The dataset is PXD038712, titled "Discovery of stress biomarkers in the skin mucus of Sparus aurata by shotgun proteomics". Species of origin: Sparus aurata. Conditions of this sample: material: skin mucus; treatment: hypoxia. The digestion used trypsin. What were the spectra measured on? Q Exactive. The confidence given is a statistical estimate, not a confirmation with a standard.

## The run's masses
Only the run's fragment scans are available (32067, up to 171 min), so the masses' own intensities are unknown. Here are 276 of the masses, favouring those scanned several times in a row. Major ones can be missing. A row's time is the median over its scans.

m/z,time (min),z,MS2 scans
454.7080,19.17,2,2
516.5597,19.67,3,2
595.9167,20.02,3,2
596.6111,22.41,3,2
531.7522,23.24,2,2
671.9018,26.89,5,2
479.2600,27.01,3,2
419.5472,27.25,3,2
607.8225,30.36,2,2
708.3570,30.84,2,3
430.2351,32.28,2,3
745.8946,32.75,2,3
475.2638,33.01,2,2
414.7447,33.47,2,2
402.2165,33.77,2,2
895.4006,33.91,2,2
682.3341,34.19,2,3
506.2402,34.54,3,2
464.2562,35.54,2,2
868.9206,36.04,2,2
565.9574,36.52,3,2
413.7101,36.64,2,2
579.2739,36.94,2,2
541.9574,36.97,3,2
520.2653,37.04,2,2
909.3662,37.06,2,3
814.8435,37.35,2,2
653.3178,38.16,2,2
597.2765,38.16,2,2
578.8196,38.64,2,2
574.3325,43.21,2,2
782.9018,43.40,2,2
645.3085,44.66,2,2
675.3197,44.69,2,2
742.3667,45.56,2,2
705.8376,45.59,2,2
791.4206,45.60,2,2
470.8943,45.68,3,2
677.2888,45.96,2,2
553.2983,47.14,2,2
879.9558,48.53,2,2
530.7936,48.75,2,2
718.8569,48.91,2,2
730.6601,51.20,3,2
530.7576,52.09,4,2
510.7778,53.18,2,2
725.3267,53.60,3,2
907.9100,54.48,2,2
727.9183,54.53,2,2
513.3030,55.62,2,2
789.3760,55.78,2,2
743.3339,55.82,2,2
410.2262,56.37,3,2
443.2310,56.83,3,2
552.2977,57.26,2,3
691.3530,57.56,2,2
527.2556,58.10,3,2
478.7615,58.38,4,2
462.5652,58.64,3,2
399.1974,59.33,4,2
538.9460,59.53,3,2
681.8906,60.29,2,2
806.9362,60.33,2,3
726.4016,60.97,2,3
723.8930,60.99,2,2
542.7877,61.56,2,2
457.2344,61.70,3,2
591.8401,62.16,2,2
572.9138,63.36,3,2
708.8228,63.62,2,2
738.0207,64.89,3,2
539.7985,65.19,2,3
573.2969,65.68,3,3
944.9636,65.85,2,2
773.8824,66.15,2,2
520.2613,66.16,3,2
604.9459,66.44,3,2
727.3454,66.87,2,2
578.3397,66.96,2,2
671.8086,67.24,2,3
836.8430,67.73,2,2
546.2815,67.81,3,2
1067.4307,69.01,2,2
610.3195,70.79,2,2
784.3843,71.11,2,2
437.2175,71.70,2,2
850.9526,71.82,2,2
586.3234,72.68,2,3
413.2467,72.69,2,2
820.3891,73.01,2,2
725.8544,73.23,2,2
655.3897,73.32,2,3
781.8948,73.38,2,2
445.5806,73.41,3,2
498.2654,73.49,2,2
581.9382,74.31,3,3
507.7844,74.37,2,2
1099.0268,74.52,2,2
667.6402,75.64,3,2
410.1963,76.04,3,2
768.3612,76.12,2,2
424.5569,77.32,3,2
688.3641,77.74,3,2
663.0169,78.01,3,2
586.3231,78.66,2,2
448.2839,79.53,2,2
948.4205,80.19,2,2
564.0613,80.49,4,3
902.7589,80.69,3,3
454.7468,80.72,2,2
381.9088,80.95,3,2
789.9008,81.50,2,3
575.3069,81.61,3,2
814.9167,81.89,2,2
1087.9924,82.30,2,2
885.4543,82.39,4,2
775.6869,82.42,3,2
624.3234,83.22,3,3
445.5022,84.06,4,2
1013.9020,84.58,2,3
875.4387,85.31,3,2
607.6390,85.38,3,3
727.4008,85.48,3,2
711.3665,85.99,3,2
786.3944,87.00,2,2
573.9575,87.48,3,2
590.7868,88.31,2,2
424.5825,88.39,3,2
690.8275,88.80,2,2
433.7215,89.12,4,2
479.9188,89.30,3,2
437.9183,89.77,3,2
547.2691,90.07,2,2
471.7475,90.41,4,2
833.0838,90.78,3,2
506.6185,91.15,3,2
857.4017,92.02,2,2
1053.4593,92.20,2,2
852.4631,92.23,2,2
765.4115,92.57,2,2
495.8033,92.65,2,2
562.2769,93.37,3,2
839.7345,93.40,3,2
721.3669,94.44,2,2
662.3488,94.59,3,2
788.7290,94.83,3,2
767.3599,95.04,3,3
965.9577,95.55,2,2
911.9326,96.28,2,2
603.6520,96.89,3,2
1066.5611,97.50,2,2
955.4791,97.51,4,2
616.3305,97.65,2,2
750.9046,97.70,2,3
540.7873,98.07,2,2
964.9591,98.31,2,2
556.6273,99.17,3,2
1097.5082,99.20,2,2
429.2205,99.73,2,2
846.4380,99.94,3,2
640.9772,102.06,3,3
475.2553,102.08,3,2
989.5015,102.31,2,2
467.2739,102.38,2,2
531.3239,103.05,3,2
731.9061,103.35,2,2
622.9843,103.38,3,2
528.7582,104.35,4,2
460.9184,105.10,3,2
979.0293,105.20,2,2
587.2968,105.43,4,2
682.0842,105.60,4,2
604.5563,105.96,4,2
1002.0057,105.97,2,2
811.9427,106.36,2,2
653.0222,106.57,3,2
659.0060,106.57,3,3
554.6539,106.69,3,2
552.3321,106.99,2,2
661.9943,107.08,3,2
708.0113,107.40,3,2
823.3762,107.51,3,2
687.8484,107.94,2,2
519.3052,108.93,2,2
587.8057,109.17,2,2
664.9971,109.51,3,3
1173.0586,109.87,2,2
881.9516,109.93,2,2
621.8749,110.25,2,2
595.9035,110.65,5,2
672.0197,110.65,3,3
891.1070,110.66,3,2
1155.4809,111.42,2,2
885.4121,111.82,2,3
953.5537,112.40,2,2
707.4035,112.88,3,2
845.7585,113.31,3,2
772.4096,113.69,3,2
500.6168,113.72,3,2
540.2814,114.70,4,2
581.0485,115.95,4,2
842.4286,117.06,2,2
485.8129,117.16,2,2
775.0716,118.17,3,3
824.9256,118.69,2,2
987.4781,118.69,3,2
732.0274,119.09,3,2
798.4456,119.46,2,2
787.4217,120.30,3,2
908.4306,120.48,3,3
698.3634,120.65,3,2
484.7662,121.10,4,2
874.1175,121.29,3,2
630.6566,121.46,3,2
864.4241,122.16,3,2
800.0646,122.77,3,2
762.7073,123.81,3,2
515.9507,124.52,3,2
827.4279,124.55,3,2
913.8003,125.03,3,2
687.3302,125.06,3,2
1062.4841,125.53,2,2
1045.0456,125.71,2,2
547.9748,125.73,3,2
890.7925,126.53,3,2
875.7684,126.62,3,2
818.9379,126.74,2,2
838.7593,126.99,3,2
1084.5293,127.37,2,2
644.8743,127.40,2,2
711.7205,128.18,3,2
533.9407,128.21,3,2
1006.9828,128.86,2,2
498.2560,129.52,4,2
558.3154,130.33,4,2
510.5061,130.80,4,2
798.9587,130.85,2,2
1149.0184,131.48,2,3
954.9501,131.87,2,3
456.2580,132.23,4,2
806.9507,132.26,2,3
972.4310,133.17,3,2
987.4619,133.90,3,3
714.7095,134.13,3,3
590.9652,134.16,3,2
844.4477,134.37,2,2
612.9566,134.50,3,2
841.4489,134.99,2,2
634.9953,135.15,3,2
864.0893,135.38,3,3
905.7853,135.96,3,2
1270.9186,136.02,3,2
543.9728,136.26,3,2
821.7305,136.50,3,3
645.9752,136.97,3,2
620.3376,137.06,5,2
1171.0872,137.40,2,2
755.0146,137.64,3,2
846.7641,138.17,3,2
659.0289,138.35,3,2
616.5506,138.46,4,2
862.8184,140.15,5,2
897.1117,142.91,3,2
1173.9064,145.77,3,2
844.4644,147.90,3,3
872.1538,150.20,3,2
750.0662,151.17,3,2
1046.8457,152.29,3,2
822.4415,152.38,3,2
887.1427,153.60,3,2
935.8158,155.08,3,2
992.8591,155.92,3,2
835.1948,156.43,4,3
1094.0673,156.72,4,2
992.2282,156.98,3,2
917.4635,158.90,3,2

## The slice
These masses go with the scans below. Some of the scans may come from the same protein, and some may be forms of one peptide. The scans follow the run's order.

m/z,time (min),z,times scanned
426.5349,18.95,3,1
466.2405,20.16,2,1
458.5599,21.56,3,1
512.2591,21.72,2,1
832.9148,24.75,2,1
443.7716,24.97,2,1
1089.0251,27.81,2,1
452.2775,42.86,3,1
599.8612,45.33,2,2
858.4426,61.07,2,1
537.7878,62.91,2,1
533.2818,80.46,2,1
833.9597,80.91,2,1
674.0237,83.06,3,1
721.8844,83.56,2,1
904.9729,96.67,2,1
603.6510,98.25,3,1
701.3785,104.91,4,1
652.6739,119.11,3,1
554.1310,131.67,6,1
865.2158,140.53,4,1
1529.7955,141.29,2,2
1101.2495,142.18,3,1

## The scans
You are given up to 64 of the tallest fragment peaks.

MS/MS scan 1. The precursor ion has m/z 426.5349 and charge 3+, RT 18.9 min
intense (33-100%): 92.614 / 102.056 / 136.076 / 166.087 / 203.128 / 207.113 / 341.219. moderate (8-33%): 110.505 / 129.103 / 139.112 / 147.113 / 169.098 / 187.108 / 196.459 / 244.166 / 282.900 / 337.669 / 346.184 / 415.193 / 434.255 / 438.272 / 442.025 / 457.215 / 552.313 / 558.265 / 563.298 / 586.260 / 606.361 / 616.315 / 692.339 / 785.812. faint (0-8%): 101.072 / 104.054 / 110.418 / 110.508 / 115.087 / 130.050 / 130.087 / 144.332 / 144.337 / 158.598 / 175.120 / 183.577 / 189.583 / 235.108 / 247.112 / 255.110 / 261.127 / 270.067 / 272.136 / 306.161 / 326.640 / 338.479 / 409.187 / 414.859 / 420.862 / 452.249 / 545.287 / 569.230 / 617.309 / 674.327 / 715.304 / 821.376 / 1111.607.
Rank 1: DRGQEEEMRK, probability 99%
Protein: Periplakin (PPL, A0A671V0I1)
Ions assigned: 101.07 (Q immonium), 102.06 (E immonium), 104.05 (M immonium), 129.10 (y1-H2O+), 130.09 (y1-NH3+), 147.11 (y1+), 255.11 (b2-NH3+), 272.14 (b2+), 337.67 (y5-H2O++), 420.86 (precursor-NH3+++), 434.26 (y3+), 457.22 (b4+), 545.29 (y4-H2O+), 558.27 (a5+), 563.30 (y4+), 569.23 (b5-NH3+), 586.26 (b5+), 674.33 (y5-H2O+), 692.34 (y5+), 715.30 (b6+), 821.38 (y6+)

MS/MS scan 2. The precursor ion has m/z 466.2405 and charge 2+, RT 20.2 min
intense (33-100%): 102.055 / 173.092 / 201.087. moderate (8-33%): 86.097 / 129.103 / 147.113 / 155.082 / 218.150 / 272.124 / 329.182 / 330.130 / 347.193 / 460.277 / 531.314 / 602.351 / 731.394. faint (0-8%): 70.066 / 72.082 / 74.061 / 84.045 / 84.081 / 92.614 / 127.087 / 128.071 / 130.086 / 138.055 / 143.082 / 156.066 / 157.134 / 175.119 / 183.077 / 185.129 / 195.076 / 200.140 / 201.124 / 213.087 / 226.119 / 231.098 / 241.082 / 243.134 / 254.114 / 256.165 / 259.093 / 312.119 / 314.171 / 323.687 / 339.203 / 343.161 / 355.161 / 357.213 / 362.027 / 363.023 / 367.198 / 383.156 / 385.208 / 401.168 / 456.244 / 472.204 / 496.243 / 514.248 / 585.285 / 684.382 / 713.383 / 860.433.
Rank 1: AEEAAIEAK, probability 99%
Protein: Periplakin (PPL, A0A671V0I1)
Ions assigned: 84.05 (E-H2O immonium), 84.08 (K-NH3 immonium), 86.10 (L/I immonium), 102.06 (E immonium), 129.10 (y1-H2O+), 130.09 (y1-NH3+), 143.08 (internal AA), 147.11 (y1+), 157.13 (internal AI-CO), 173.09 (a2+), 183.08 (b2-H2O+), 185.13 (internal AI), 200.14 (y2-H2O+), 201.09 (b2+), 201.12 (y2-NH3+), 218.15 (y2+), 231.10 (internal EE-CO), 241.08 (internal EE-H2O), 243.13 (internal IE), 254.11 (internal EAA-H2O), 256.17 (internal AAI), 259.09 (internal EE), 272.12 (internal EAA), 312.12 (b3-H2O+), 314.17 (internal AIE), 329.18 (y3-H2O+), 330.13 (b3+), 347.19 (y3+), 383.16 (b4-H2O+), 385.21 (internal EAAI), 401.17 (b4+), 460.28 (y4+), 472.20 (b5+), 531.31 (y5+), 585.29 (b6+), 602.35 (y6+), 713.38 (y7-H2O+), 731.39 (y7+), 860.43 (y8+)

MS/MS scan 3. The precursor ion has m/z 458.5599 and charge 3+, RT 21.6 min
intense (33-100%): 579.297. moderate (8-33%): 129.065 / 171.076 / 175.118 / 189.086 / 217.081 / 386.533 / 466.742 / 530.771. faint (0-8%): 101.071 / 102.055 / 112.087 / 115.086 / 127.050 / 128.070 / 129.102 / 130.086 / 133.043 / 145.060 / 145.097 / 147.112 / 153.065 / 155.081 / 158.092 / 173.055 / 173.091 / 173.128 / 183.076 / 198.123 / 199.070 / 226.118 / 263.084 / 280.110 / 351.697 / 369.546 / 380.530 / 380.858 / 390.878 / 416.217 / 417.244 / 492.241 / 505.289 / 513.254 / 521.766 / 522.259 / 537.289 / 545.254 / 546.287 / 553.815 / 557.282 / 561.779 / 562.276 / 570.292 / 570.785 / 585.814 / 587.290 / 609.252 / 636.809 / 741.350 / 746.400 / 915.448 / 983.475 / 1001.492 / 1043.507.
Rank 1: TDPQTERELER, probability 99%
Protein: Periplakin (PPL, A0A671V0I1)
Ions assigned: 101.07 (Q immonium), 102.06 (E immonium), 112.09 (R-NH3 immonium), 158.09 (y1-NH3+), 175.12 (y1+), 189.09 (a2+), 198.12 (internal PQ-CO), 199.07 (b2-H2O+), 217.08 (b2+), 226.12 (internal PQ), 351.70 (y5++), 386.53 (y9+++), 416.22 (y6++), 417.24 (y3+), 466.74 (y7++), 521.77 (y8-H2O++), 522.26 (y8-NH3++), 530.77 (y8++), 546.29 (y4+), 570.29 (y9-H2O++), 570.79 (y9-NH3++), 579.30 (y9++), 636.81 (y10++), 741.35 (internal PQTERE), 915.45 (y7-NH3+), 1043.51 (y8-NH3+)

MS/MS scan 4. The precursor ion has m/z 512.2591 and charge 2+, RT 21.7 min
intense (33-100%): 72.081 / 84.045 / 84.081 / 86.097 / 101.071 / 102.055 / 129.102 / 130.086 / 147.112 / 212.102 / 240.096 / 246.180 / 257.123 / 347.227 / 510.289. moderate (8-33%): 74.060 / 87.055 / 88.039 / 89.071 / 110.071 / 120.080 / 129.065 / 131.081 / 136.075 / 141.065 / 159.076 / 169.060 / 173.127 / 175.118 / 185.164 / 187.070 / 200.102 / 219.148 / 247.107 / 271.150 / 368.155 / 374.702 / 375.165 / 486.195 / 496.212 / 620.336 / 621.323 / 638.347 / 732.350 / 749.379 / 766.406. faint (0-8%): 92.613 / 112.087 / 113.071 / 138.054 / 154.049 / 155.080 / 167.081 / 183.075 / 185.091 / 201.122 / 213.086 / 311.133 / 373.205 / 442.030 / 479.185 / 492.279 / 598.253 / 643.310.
Rank 1: EGAQQYTVK, probability 99%
Protein: Periplakin (PPL, A0A671V0I1)
Ions assigned: 72.08 (V immonium), 74.06 (T immonium), 84.05 (E-H2O immonium), 84.08 (K-NH3 immonium), 101.07 (Q immonium), 102.06 (a1+), 129.07 (internal GA), 129.10 (y1-H2O+), 130.09 (y1-NH3+), 136.08 (Y immonium), 147.11 (y1+), 159.08 (a2+), 169.06 (b2-H2O+), 173.13 (internal TV-CO), 187.07 (b2+), 200.10 (internal AQ), 201.12 (internal TV), 240.10 (b3-H2O+), 246.18 (y2+), 257.12 (internal QQ), 347.23 (y3+), 368.16 (b4-H2O+), 374.70 (y6-H2O++), 492.28 (y4-H2O+), 496.21 (b5-H2O+), 510.29 (y4+), 620.34 (y5-H2O+), 621.32 (y5-NH3+), 638.35 (y5+), 749.38 (y6-NH3+), 766.41 (y6+)

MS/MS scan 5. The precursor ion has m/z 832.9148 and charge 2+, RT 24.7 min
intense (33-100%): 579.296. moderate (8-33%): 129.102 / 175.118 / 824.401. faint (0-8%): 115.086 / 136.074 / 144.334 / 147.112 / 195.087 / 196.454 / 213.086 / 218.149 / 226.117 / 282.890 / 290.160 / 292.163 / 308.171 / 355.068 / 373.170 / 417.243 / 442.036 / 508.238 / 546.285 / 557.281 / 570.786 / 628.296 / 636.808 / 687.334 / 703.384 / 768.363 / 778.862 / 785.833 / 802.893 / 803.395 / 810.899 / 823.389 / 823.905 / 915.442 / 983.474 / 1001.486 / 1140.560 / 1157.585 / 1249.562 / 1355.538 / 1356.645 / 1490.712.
Against scan 3, the neutral mass is about 291.16 Da heavier. Shared peaks include that scan's y1+, y3+, y4+, y9++ and y10++. Shifted by that mass: that scan's b2+ to 508.24 (b4+ here).
Rank 1: YKTDPQTERELER, probability 99%
Protein: Periplakin (PPL, A0A671V0I1)
Ions assigned: 136.07 (Y immonium), 175.12 (y1+), 213.09 (internal DP), 226.12 (internal PQ), 292.16 (b2+), 417.24 (y3+), 508.24 (b4+), 546.29 (y4+), 570.79 (y9-NH3++), 579.30 (y9++), 628.30 (y10-NH3++), 636.81 (y10++), 687.33 (y11++), 823.91 (precursor-H2O++), 824.40 (precursor-NH3++), 915.44 (y7-NH3+), 1140.56 (y9-NH3+), 1157.59 (y9+), 1490.71 (b12+)

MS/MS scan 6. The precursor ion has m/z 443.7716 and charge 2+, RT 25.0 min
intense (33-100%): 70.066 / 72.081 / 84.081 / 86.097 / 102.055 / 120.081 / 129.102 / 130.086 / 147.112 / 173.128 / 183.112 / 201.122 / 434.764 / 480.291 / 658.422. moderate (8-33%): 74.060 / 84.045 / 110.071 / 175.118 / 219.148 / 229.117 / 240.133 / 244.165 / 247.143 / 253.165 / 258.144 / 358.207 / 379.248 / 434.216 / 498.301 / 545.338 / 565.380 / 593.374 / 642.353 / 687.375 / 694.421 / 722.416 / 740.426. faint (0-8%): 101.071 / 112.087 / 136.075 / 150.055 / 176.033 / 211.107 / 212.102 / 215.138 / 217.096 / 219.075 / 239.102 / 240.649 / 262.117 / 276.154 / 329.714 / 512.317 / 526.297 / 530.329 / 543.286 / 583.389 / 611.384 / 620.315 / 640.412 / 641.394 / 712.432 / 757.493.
Rank 1: EVLRIEK, probability 90%
Protein: Periplakin (PPL, A0A671V0I1)
Ions assigned: 72.08 (V immonium), 84.05 (E-H2O immonium), 84.08 (K-NH3 immonium), 86.10 (L/I immonium), 102.06 (a1+), 112.09 (R-NH3 immonium), 129.10 (y1-H2O+), 130.09 (y1-NH3+), 147.11 (y1+), 201.12 (a2+), 211.11 (b2-H2O+), 229.12 (b2+), 240.65 (b4-H2O++), 258.14 (y2-H2O+), 276.15 (y2+), 329.71 (y5++), 379.25 (y6++), 434.76 (precursor-H2O++), 480.29 (b4-H2O+), 498.30 (b4+), 512.32 (internal LRIE), 545.34 (y4+), 583.39 (a5+), 593.37 (b5-H2O+), 611.38 (b5+), 640.41 (y5-H2O+), 641.39 (y5-NH3+), 658.42 (y5+), 712.43 (a6+), 722.42 (b6-H2O+), 740.43 (b6+), 757.49 (y6+)

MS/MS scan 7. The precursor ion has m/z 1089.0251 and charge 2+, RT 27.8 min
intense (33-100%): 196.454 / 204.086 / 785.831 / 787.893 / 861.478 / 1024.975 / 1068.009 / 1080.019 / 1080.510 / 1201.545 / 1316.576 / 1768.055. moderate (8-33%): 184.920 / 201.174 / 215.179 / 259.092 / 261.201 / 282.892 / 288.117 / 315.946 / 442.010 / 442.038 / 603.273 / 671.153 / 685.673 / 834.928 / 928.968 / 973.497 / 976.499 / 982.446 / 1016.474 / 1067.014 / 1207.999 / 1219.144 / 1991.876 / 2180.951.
Rank 1: VPNYEPRETDDTRQVETK, probability 60%
Protein: Periplakin (PPL, A0A671V0I1), if the peptide is right
Ions assigned: 603.27 (b5+), 787.89 (y13++), 861.48 (y7+), 976.50 (y8+), 982.45 (y16-NH3++), 1080.02 (precursor-H2O++), 1080.51 (precursor-NH3++), 1201.55 (b10+), 1316.58 (b11+)

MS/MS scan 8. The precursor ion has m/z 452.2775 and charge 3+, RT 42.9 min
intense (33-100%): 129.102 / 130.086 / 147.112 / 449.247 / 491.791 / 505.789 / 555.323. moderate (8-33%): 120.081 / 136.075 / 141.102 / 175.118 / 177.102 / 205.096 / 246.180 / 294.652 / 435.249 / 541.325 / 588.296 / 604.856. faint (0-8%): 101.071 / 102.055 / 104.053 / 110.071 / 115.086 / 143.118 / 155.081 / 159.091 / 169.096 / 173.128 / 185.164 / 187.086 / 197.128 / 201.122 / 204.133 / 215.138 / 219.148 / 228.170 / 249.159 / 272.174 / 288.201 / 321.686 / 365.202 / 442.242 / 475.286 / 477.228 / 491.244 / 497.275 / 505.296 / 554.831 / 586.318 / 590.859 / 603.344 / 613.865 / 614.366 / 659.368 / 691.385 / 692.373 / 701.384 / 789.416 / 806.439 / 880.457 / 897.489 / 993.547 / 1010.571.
Rank 1: RSRLESPALVVK, probability 95%
Protein: Periplakin (PPL, A0A671V0I1)
Ions assigned: 102.06 (E immonium), 129.10 (y1-H2O+), 130.09 (y1-NH3+), 141.10 (internal PA-CO), 147.11 (y1+), 169.10 (internal PA), 173.13 (y3++), 228.17 (y2-H2O+), 246.18 (y2+), 321.69 (b5++), 365.20 (b6++), 449.25 (b8++), 497.28 (b9-NH3++), 505.79 (b9++), 555.32 (b10++), 590.86 (y11-H2O++), 604.86 (b11++), 880.46 (b8-NH3+), 897.49 (b8+), 993.55 (b9-NH3+), 1010.57 (b9+)

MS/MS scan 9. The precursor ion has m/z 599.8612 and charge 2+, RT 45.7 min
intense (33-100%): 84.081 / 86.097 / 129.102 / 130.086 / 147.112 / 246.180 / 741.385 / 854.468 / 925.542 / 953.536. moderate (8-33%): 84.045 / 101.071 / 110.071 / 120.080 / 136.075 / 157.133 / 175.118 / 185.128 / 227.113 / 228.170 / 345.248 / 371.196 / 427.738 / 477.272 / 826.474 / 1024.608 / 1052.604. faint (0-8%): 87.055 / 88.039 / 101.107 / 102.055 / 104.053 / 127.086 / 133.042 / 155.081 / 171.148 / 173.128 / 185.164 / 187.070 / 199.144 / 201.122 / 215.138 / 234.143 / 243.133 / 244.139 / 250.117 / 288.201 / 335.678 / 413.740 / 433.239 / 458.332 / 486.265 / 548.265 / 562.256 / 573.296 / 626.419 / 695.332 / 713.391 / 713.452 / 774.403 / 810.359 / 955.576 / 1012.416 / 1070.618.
Relative to scan 8, the neutral mass is about 156.10 Da lighter. Shared peaks include that scan's y1+ and y2+. Shifted by that mass, divided by the ion's charge: scan 8's b8+ to 741.39 (b7+ here), b8++ to 371.20 (b7++ here), b9+ to 854.47 (b8+ here), b9++ to 427.74 (b8++ here), b10++ to 477.27 (b9++ here).
Rank 1: SRLESPALVVK, probability 99%
Protein: Periplakin (PPL, A0A671V0I1)
Ions assigned: 84.05 (E-H2O immonium), 84.08 (K-NH3 immonium), 86.10 (L/I immonium), 101.11 (K immonium), 102.06 (E immonium), 129.10 (y1-H2O+), 130.09 (y1-NH3+), 147.11 (y1+), 157.13 (internal AL-CO), 171.15 (internal VV-CO), 185.13 (internal AL), 199.14 (internal VV), 215.14 (internal LE-CO), 227.11 (b2-NH3+), 228.17 (y2-H2O+), 243.13 (internal LE), 244.14 (b2+), 246.18 (y2+), 335.68 (b6++), 345.25 (y3+), 371.20 (b7++), 427.74 (b8++), 458.33 (y4+), 477.27 (b9++), 486.27 (b4+), 573.30 (b5+), 626.42 (y6+), 713.39 (a7+), 713.45 (y7+), 741.39 (b7+), 826.47 (a8+), 854.47 (b8+), 925.54 (a9+), 953.54 (b9+), 955.58 (y9+), 1024.61 (a10+), 1052.60 (b10+)

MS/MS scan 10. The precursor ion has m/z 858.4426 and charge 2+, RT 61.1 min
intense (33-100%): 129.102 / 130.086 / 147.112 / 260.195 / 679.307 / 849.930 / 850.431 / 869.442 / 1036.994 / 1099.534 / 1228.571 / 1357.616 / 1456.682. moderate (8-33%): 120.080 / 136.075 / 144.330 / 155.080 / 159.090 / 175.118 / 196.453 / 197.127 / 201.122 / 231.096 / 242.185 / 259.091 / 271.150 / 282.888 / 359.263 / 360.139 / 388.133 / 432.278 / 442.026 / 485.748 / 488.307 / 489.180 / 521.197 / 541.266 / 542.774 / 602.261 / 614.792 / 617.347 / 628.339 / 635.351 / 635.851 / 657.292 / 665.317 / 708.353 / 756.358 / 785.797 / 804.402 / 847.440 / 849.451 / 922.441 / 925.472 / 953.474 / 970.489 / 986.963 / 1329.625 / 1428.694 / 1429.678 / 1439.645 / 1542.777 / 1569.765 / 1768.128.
Rank 1: NREQEVITEEEVIK, probability 99%
Protein: Periplakin (PPL, A0A671V0I1)
Ions assigned: 129.10 (y1-H2O+), 130.09 (y1-NH3+), 147.11 (y1+), 231.10 (internal TE), 242.19 (y2-H2O+), 259.09 (internal EE), 260.20 (y2+), 271.15 (b2+), 359.26 (y3+), 360.14 (internal TEE), 388.13 (internal EEE), 485.75 (b8++), 488.31 (y4+), 489.18 (internal TEEE), 541.27 (b9-H2O++), 614.79 (b10++), 617.35 (y5+), 657.29 (b5+), 679.31 (b11++), 756.36 (b6+), 847.44 (y7+), 849.93 (precursor-NH3++), 850.43 (precursor-NH3++ iso1), 869.44 (b7+), 970.49 (b8+), 1099.53 (b9+), 1228.57 (b10+), 1329.63 (a11+), 1357.62 (b11+), 1428.69 (y12-NH3+), 1439.65 (b12-NH3+), 1456.68 (b12+), 1569.77 (b13+)

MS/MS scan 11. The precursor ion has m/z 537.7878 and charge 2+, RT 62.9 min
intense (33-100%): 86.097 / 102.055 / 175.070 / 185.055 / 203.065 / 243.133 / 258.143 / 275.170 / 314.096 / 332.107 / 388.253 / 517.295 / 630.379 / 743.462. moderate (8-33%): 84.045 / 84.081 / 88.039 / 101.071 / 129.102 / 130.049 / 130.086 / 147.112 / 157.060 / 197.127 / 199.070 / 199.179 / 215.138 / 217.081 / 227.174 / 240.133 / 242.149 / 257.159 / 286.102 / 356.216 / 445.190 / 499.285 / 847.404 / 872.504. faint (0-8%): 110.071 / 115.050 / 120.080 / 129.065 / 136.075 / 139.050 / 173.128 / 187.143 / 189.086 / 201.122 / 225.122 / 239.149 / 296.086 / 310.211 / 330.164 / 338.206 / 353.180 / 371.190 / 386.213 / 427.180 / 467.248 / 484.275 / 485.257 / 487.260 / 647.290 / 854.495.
Rank 1: DSELIEIQK, probability 99%
Protein: Periplakin (PPL, A0A671V0I1)
Ions assigned: 84.05 (E-H2O immonium), 84.08 (K-NH3 immonium), 86.10 (L/I immonium), 88.04 (a1+), 101.07 (Q immonium), 102.06 (E immonium), 129.10 (y1-H2O+), 130.09 (y1-NH3+), 147.11 (y1+), 175.07 (a2+), 185.06 (b2-H2O+), 189.09 (internal SE-CO), 199.07 (internal SE-H2O), 199.18 (internal LI-CO), 203.07 (b2+), 215.14 (internal EL-CO), 217.08 (internal SE), 225.12 (internal EL-H2O), 227.17 (internal LI), 242.15 (internal IQ), 243.13 (internal EL), 257.16 (y2-H2O+), 258.14 (y2-NH3+), 275.17 (y2+), 314.10 (b3-H2O+), 330.16 (internal SEL), 332.11 (b3+), 338.21 (internal ELI-H2O), 353.18 (internal EIQ-H2O), 356.22 (internal ELI), 371.19 (internal EIQ), 388.25 (y3+), 427.18 (b4-H2O+), 445.19 (b4+), 484.28 (internal IEIQ), 485.26 (internal ELIE), 499.29 (y4-H2O+), 517.30 (y4+), 630.38 (y5+), 743.46 (y6+), 854.50 (y7-H2O+), 872.50 (y7+)

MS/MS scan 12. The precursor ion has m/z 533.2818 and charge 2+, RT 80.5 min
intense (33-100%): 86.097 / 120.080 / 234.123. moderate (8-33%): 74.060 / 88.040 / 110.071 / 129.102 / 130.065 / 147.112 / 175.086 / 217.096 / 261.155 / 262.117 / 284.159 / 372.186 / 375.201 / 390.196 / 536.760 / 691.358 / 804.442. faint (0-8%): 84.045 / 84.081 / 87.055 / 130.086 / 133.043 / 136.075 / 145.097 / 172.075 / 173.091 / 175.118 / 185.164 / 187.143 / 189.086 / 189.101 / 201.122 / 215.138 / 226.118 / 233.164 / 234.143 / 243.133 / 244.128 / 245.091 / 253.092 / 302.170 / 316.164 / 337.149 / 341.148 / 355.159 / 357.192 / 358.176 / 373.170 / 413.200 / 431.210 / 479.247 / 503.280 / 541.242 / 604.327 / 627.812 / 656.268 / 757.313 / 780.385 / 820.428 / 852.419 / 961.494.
Rank 1: NFLSTIENK, probability 99%
Protein: Periplakin (PPL, A0A671V0I1)
Ions assigned: 74.06 (T immonium), 84.05 (E-H2O immonium), 84.08 (K-NH3 immonium), 86.10 (L/I immonium), 87.06 (a1+), 120.08 (F immonium), 129.10 (y1-H2O+), 130.09 (y1-NH3+), 147.11 (y1+), 187.14 (internal TI-CO), 189.09 (internal ST), 201.12 (internal LS), 215.14 (internal TI), 234.12 (a2+), 243.13 (internal IE), 244.13 (y2-NH3+), 245.09 (b2-NH3+), 261.16 (y2+), 262.12 (b2+), 284.16 (internal LST-H2O), 302.17 (internal LST), 357.19 (b3-H2O+), 358.18 (b3-NH3+), 372.19 (y3-H2O+), 373.17 (y3-NH3+), 375.20 (b3+), 390.20 (y3+), 431.21 (internal STIE), 503.28 (y4+), 604.33 (y5+), 691.36 (y6+), 804.44 (y7+)

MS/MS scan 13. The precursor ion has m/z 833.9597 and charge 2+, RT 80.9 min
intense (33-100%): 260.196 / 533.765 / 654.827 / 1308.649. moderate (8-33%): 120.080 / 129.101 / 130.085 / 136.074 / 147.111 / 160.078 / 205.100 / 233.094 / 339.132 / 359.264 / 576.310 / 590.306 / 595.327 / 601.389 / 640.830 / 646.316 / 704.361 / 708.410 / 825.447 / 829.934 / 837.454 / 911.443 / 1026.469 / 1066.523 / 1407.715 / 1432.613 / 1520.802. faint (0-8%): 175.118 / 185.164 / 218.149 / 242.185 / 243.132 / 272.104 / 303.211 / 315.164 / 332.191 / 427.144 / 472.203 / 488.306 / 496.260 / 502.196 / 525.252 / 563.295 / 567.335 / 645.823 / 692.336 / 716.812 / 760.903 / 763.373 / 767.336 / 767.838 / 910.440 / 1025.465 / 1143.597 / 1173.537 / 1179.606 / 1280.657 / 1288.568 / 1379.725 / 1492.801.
Rank 1: RTTHVLENDLEVLK, probability 99%
Protein: Periplakin (PPL, A0A671V0I1)
Ions assigned: 129.10 (y1-H2O+), 130.09 (y1-NH3+), 147.11 (y1+), 242.19 (y2-H2O+), 243.13 (internal LE), 260.20 (y2+), 359.26 (y3+), 472.20 (internal LEND), 488.31 (y4+), 496.26 (b4+), 525.25 (b9-NH3++), 533.77 (b9++), 567.34 (a5+), 590.31 (b10++), 595.33 (b5+), 601.39 (y5+), 645.82 (b11-H2O++), 646.32 (b11-NH3++), 654.83 (b11++), 704.36 (b12++), 708.41 (b6+), 760.90 (b13++), 825.45 (precursor-NH3++), 837.45 (b7+), 1066.52 (b9+), 1179.61 (b10+), 1280.66 (a11+), 1308.65 (b11+), 1379.73 (a12+), 1407.72 (b12+), 1492.80 (y13-H2O+), 1520.80 (b13+)

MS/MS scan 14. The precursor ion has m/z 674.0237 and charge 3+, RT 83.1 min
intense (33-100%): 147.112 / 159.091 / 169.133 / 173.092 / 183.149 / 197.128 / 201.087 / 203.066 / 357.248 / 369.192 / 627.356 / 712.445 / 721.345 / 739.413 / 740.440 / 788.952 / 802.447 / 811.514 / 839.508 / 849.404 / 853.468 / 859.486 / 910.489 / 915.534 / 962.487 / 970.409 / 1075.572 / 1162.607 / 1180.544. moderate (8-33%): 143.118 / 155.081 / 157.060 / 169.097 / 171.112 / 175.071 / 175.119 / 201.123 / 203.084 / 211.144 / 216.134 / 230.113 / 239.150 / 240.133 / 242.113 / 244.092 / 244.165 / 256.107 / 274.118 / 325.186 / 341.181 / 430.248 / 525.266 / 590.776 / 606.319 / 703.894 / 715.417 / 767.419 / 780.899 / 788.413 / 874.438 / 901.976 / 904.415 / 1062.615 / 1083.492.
Rank 1: AENEVANLRLELVEHQR, probability 90%
Protein: Periplakin (PPL, A0A671V0I1)
Ions assigned: 173.09 (a2+), 175.12 (y1+), 201.09 (b2+), 703.89 (y11++), 739.41 (y12++), 788.95 (y13++), 853.47 (y14++), 901.98 (y15-NH3++)
Apparently also in the isolation window: RVLSGGGLVPIGGSEDTGGYK [z=3] - 147.11 (y1+), 525.27 (y5+), 627.36 (b7+), 740.44 (b8+), 839.51 (b9+), 970.41 (y10+), 1083.49 (y11+), 1180.54 (y12+)

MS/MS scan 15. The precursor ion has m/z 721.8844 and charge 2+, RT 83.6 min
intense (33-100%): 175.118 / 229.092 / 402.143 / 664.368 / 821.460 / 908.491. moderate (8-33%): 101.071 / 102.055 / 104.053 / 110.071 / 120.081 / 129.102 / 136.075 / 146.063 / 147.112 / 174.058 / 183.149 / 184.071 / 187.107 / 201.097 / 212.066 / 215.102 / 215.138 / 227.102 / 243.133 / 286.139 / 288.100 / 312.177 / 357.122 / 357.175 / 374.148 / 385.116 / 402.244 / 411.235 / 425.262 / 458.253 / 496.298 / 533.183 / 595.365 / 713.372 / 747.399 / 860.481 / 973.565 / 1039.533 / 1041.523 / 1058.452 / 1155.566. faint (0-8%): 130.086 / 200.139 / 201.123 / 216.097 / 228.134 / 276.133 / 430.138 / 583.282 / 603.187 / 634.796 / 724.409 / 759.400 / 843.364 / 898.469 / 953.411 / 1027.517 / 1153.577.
Rank 1: DVALEREVENLR, probability 99%
Protein: Periplakin (PPL, A0A671V0I1)
Ions assigned: 102.06 (E immonium), 175.12 (y1+), 187.11 (a2+), 215.10 (b2+), 286.14 (b3+), 402.24 (y3+), 458.25 (y7++), 664.37 (y11++), 713.37 (precursor-NH3++), 759.40 (y6+), 898.47 (y7-NH3+), 1027.52 (y8-NH3+), 1041.52 (b9+), 1155.57 (b10+)
Apparently also in the isolation window: IENLLISNQGTIK [z=2] - 147.11 (y1+), 243.13 (b2+), 357.18 (b3+), 747.40 (y7+), 860.48 (y8+), 973.57 (y9+)

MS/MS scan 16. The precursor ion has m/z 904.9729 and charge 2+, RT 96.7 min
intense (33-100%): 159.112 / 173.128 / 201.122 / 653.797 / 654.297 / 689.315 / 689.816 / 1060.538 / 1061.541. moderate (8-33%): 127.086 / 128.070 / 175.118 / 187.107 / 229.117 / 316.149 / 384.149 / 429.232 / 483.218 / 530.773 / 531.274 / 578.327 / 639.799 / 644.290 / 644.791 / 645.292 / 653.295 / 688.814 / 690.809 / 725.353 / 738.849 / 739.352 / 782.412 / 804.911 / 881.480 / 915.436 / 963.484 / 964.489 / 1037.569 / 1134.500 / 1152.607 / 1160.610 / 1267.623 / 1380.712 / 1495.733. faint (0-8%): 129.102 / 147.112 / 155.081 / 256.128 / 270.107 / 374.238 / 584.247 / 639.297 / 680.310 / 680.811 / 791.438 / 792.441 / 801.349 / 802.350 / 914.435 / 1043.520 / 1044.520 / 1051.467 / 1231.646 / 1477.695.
Rank 1: SILDLDDGVVSQTYKR, probability 99%
Protein: Periplakin (PPL, A0A671V0I1)
Ions assigned: 173.13 (a2+), 175.12 (y1+), 201.12 (b2+), 429.23 (b4+), 782.41 (y6+), 804.91 (y14++), 881.48 (y7+), 1037.57 (y9+), 1267.62 (y11+), 1380.71 (y12+), 1495.73 (y13+)

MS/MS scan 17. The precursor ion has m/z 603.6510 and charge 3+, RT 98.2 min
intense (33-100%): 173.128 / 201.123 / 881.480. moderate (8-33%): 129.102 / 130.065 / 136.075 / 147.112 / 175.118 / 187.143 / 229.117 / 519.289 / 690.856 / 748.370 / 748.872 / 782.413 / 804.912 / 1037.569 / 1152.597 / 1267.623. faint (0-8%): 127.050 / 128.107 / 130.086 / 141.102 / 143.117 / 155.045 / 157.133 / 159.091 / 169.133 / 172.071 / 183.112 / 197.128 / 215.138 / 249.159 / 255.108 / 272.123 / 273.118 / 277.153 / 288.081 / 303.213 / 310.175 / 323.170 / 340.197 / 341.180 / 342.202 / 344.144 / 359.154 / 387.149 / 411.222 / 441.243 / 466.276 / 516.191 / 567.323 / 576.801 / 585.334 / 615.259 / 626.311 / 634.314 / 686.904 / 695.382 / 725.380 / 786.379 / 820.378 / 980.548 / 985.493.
The same neutral mass as scan 16, at another charge, but 2 min later. Shared peaks include scan 16's b2+, y1+, y6+, y7+, y9+, y11+ and y14++.
Rank 1: SILDLDDGVVSQTYKR, probability 99%
Protein: Periplakin (PPL, A0A671V0I1)
Ions assigned: 136.08 (Y immonium), 173.13 (a2+), 175.12 (y1+), 183.11 (b2-H2O+), 201.12 (b2+), 229.12 (internal LD), 272.12 (internal DGV), 288.08 (internal DDG), 303.21 (y2+), 342.20 (internal ILD), 344.14 (internal DLD), 387.15 (internal DDGV), 411.22 (b4-H2O+), 441.24 (y7++), 466.28 (y3+), 519.29 (y9++), 567.32 (y4+), 576.80 (y10++), 634.31 (y11++), 690.86 (y12++), 695.38 (y5+), 748.37 (y13++), 748.87 (y13++ iso1), 782.41 (y6+), 804.91 (y14++), 881.48 (y7+), 980.55 (y8+), 1037.57 (y9+), 1152.60 (y10+), 1267.62 (y11+)

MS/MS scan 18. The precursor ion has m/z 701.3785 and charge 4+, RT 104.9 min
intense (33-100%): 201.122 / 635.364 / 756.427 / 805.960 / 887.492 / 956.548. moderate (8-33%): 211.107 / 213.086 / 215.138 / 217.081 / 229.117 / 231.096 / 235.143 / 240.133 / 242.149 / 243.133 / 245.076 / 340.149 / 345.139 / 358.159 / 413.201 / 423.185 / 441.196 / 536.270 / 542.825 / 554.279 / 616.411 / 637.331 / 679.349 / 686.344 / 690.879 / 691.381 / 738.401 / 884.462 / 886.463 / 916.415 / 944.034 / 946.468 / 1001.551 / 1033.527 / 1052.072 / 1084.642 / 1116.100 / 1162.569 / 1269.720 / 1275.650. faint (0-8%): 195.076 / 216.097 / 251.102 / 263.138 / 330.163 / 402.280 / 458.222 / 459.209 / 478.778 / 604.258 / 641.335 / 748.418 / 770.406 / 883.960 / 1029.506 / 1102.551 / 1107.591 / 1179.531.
Rank 1: EVETIQTDIYVLEGQKPQDTIVKR, probability 99%
Protein: Periplakin (PPL, A0A671V0I1)
Ions assigned: 201.12 (a2+), 211.11 (b2-H2O+), 213.09 (internal ET-H2O), 215.14 (internal TI), 217.08 (internal TD), 229.12 (b2+), 231.10 (internal ET), 235.14 (internal YV-CO), 242.15 (internal IQ), 243.13 (internal LE), 263.14 (internal YV), 330.16 (a3+), 340.15 (b3-H2O+), 345.14 (internal QTD), 358.16 (b3+), 402.28 (y3+), 441.20 (b4-H2O+), 458.22 (internal IQTD), 459.21 (b4+), 478.78 (y8++), 542.83 (y9++), 554.28 (b5-H2O+), 616.41 (y5+), 635.36 (y11++), 690.88 (y12-H2O++), 691.38 (y12-H2O++ iso1), 756.43 (y13++), 805.96 (y14++), 887.49 (y15++), 916.42 (b8+), 944.03 (y16++), 956.55 (y8+), 1001.55 (y17++), 1029.51 (b9+), 1052.07 (y18++), 1084.64 (y9+), 1107.59 (y19-NH3++), 1116.10 (y19++), 1269.72 (y11+)

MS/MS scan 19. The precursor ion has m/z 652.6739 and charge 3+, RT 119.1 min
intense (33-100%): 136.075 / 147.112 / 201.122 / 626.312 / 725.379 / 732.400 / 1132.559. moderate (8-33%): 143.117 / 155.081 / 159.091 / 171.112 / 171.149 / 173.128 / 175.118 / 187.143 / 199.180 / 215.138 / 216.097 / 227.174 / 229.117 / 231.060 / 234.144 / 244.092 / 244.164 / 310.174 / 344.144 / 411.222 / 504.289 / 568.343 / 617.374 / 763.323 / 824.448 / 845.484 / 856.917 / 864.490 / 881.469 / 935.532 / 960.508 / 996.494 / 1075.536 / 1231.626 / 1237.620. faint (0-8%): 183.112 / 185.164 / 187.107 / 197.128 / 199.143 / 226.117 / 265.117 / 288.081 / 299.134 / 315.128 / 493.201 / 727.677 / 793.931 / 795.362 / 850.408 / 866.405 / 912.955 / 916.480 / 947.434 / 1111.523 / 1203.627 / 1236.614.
Rank 1: FRSILDLDDGVVSQTYK, probability 99%
Protein: Periplakin (PPL, A0A671V0I1)
Ions assigned: 136.08 (Y immonium), 147.11 (y1+), 171.15 (internal VV-CO), 173.13 (internal SI-CO), 183.11 (internal SI-H2O), 187.11 (internal VS), 199.14 (internal VV), 199.18 (internal IL-CO), 201.12 (internal SI), 216.10 (internal SQ), 227.17 (internal IL), 229.12 (internal LD), 231.06 (internal DD), 265.12 (internal TY), 288.08 (internal DDG), 310.17 (y2+), 344.14 (internal DLD), 411.22 (y3+), 504.29 (b4+), 617.37 (b5+), 626.31 (y5+), 725.38 (y6+), 732.40 (b6+), 824.45 (y7+), 845.48 (b7+), 881.47 (y8+), 960.51 (b8+), 996.49 (y9+), 1075.54 (b9+), 1111.52 (y10+), 1132.56 (b10+), 1203.63 (a11+), 1231.63 (b11+)

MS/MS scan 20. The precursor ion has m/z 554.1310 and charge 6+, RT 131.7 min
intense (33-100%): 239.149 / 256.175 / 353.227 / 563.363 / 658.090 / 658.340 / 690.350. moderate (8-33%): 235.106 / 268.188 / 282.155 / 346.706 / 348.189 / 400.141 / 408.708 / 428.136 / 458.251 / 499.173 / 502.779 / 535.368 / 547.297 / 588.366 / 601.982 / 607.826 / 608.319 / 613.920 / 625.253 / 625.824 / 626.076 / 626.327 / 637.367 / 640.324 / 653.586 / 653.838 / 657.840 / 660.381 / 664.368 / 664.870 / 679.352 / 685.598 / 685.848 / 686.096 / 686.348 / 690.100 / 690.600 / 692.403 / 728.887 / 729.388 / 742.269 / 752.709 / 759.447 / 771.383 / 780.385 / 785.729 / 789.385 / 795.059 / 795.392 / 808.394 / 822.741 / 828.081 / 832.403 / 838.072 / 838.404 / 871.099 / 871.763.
Rank 1: VRPPLEQSRPLQDSADRLQEMREIASAVK, probability 90%
Protein: Periplakin (PPL, A0A671V0I1)
Ions assigned: 239.15 (b2-NH3+), 256.18 (b2+), 346.71 (b6++), 353.23 (b3+), 502.78 (y9++), 535.37 (a5+), 563.36 (b5+), 588.37 (y6+), 601.98 (y16+++), 637.37 (b11++), 640.32 (y17+++), 679.35 (y12-NH3++), 692.40 (b6+)

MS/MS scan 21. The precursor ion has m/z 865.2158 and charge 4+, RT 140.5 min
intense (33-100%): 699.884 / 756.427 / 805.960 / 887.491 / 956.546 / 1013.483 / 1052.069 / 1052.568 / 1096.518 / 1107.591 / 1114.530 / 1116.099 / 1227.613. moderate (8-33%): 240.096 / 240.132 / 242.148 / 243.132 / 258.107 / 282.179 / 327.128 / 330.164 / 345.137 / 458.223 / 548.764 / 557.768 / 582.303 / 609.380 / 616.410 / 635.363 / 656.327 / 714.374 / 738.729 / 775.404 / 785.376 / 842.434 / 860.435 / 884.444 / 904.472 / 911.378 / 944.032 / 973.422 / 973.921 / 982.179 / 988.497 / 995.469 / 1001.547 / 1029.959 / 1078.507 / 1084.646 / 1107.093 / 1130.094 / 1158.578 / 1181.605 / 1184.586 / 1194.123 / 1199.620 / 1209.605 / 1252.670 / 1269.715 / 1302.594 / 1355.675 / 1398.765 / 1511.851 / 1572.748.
Relative to scan 18, the neutral mass is about 655.35 Da heavier. Shared peaks include that scan's y11++, y13++, y14++, y15++, y16++, y17++, y18++ and y19++.
Rank 1: EQLEREVETIQTDIYVLEGQKPQDTIVKR, probability 90%
Protein: Periplakin (PPL, A0A671V0I1)
Ions assigned: 240.10 (b2-H2O+), 242.15 (internal QL), 243.13 (internal LE), 258.11 (b2+), 327.13 (internal QTD-H2O), 330.16 (internal VET), 345.14 (internal QTD), 458.22 (internal IQTD), 548.76 (b9-H2O++), 557.77 (b9++), 616.41 (y5+), 635.36 (y11++), 656.33 (b5+), 699.88 (y12++), 756.43 (y13++), 785.38 (b6+), 805.96 (y14++), 884.44 (b7+), 887.49 (y15++), 944.03 (y16++), 956.55 (y8+), 995.47 (b8-H2O+), 1001.55 (y17++), 1013.48 (b8+), 1052.07 (y18++), 1052.57 (y18++ iso1), 1084.65 (y9+), 1096.52 (b9-H2O+), 1107.09 (y19-H2O++), 1107.59 (y19-NH3++), 1114.53 (b9+), 1116.10 (y19++), 1199.62 (a10+), 1209.61 (b10-H2O+), 1227.61 (b10+), 1269.72 (y11+), 1355.68 (b11+), 1398.77 (y12+), 1511.85 (y13+)

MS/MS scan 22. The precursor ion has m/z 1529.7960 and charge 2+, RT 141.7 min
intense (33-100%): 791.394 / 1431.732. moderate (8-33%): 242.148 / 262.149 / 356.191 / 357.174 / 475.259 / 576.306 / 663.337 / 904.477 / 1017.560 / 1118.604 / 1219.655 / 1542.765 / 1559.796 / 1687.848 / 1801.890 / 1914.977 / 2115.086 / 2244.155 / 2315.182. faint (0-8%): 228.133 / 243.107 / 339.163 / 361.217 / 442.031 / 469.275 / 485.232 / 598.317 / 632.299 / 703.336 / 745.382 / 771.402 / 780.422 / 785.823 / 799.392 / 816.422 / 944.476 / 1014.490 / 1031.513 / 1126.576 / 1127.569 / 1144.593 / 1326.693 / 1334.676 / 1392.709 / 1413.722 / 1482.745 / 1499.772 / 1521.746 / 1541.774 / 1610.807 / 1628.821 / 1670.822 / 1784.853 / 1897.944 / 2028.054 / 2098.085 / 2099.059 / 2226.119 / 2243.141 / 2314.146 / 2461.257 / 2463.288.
Rank 1: LQNLEFAQSLLNQQPDTTIIQSTNVRS, probability 99%
Protein: Periplakin (PPL, A0A671V0I1)
Ions assigned: 228.13 (internal NL), 242.15 (b2+), 243.11 (internal QN), 262.15 (y2+), 339.16 (b3-NH3+), 356.19 (b3+), 357.17 (internal NLE), 361.22 (y3+), 469.28 (b4+), 475.26 (y4+), 485.23 (internal QNLE), 576.31 (y5+), 598.32 (b5+), 663.34 (y6+), 745.38 (b6+), 791.39 (y7+), 799.39 (b7-NH3+), 816.42 (b7+), 904.48 (y8+), 944.48 (b8+), 1014.49 (b9-NH3+), 1017.56 (y9+), 1031.51 (b9+), 1118.60 (y10+), 1126.58 (b10-H2O+), 1127.57 (b10-NH3+), 1144.59 (b10+), 1219.66 (y11+), 1334.68 (y12+), 1413.72 (y13-H2O+), 1431.73 (y13+), 1482.75 (b13-NH3+), 1499.77 (b13+), 1541.77 (y14-H2O+), 1542.77 (y14-NH3+), 1559.80 (y14+), 1610.81 (b14-NH3+), 1670.82 (y15-NH3+), 1687.85 (y15+), 1784.85 (y16-NH3+), 1801.89 (y16+), 1897.94 (y17-NH3+), 1914.98 (y17+), 2028.05 (y18+), 2115.09 (y19+), 2226.12 (y20-NH3+), 2243.14 (y20+), 2244.16 (y20+ iso1), 2461.26 (y22+)

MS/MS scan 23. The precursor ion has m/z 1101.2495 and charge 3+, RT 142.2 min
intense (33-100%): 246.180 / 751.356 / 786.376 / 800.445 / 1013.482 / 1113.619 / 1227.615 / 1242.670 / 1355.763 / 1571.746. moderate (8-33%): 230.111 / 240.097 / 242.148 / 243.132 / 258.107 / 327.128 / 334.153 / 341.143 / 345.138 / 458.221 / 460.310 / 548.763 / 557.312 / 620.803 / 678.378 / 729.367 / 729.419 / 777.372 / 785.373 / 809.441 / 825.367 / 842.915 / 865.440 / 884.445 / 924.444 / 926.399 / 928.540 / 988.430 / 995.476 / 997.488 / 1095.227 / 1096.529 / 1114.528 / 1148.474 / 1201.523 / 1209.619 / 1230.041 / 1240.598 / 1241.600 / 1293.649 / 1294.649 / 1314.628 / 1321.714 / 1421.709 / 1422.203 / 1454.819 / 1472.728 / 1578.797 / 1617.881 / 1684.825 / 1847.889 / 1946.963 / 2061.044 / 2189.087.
Relative to scan 21, this peptide measures about 156.11 Da lighter. The peaks in common include that scan's b2+, b6+, b7+, b8+, b9+ and b10+. Shifted by that mass, divided by the ion's charge: that scan's y5+ to 460.31 (y4+ here), y8+ to 800.45 (y7+ here), y9+ to 928.54 (y8+ here), y11+ to 1113.62 (y10+ here), y11++ to 557.31 (y10++ here).
Rank 1: EQLEREVETIQTDIYVLEGQKPQDTIVK, probability 90%
Protein: Periplakin (PPL, A0A671V0I1)
Ions assigned: 230.11 (a2+), 240.10 (b2-H2O+), 242.15 (internal QL), 243.13 (internal LE), 246.18 (y2+), 258.11 (b2+), 327.13 (internal QTD-H2O), 341.14 (internal PQD), 345.14 (internal QTD), 458.22 (internal IQTD), 460.31 (y4+), 548.76 (b9-H2O++), 557.31 (y10++), 678.38 (y12++), 777.37 (b13-H2O++), 785.37 (b6+), 786.38 (b13++), 800.45 (y7+), 809.44 (y14++), 842.92 (b14++), 884.45 (b7+), 924.44 (b15++), 928.54 (y8+), 995.48 (b8-H2O+), 1013.48 (b8+), 1095.23 (precursor-H2O+++), 1096.53 (b9-H2O+), 1113.62 (y10+), 1114.53 (b9+), 1227.62 (b10+), 1242.67 (y11+), 1421.71 (b24++), 1422.20 (b24++ iso1), 1454.82 (y13+), 1571.75 (b13+), 1617.88 (y14+), 1684.83 (b14+), 1847.89 (b15+), 1946.96 (b16+), 2189.09 (b18+)

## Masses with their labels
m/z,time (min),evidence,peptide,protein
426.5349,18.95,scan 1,DRGQEEEMRK,PPL
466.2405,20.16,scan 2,AEEAAIEAK,PPL
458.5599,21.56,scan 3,TDPQTERELER,PPL
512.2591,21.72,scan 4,EGAQQYTVK,PPL
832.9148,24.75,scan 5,YKTDPQTERELER,PPL
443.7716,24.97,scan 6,EVLRIEK,PPL
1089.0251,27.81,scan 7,VPNYEPRETDDTRQVETK (uncertain),"PPL, if the peptide is right"
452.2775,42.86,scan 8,RSRLESPALVVK,PPL
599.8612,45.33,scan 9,SRLESPALVVK,PPL
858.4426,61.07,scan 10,NREQEVITEEEVIK,PPL
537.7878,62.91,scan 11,DSELIEIQK,PPL
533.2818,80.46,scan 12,NFLSTIENK,PPL
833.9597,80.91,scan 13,RTTHVLENDLEVLK,PPL
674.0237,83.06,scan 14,AENEVANLRLELVEHQR,PPL
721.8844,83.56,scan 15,DVALEREVENLR,PPL
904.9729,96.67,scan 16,SILDLDDGVVSQTYKR,PPL
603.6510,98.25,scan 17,SILDLDDGVVSQTYKR,PPL
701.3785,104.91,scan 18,EVETIQTDIYVLEGQKPQDTIVKR,PPL
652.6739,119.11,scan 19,FRSILDLDDGVVSQTYK,PPL
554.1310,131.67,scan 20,VRPPLEQSRPLQDSADRLQEMREIASAVK,PPL
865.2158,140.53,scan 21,EQLEREVETIQTDIYVLEGQKPQDTIVKR,PPL
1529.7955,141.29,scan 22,LQNLEFAQSLLNQQPDTTIIQSTNVRS,PPL
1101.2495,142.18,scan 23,EQLEREVETIQTDIYVLEGQKPQDTIVK,PPL

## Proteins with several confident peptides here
- Scans 1, 2, 3, 4, 5, 6, 8, 9, 10, 11, 12, 13, 14, 15, 16, 17, 18, 19, 20, 21, 22 and 23: 21 peptides of Periplakin (PPL, A0A671V0I1). These scans cover residues 529-557, 626-634, 808-845, 857-883, 908-936, 963-976, 988-1013, 1029-1037, 1047-1060, 1124-1135, 1185-1201 and 1239-1251 of its 1758 residues. Scan 7 may belong here too.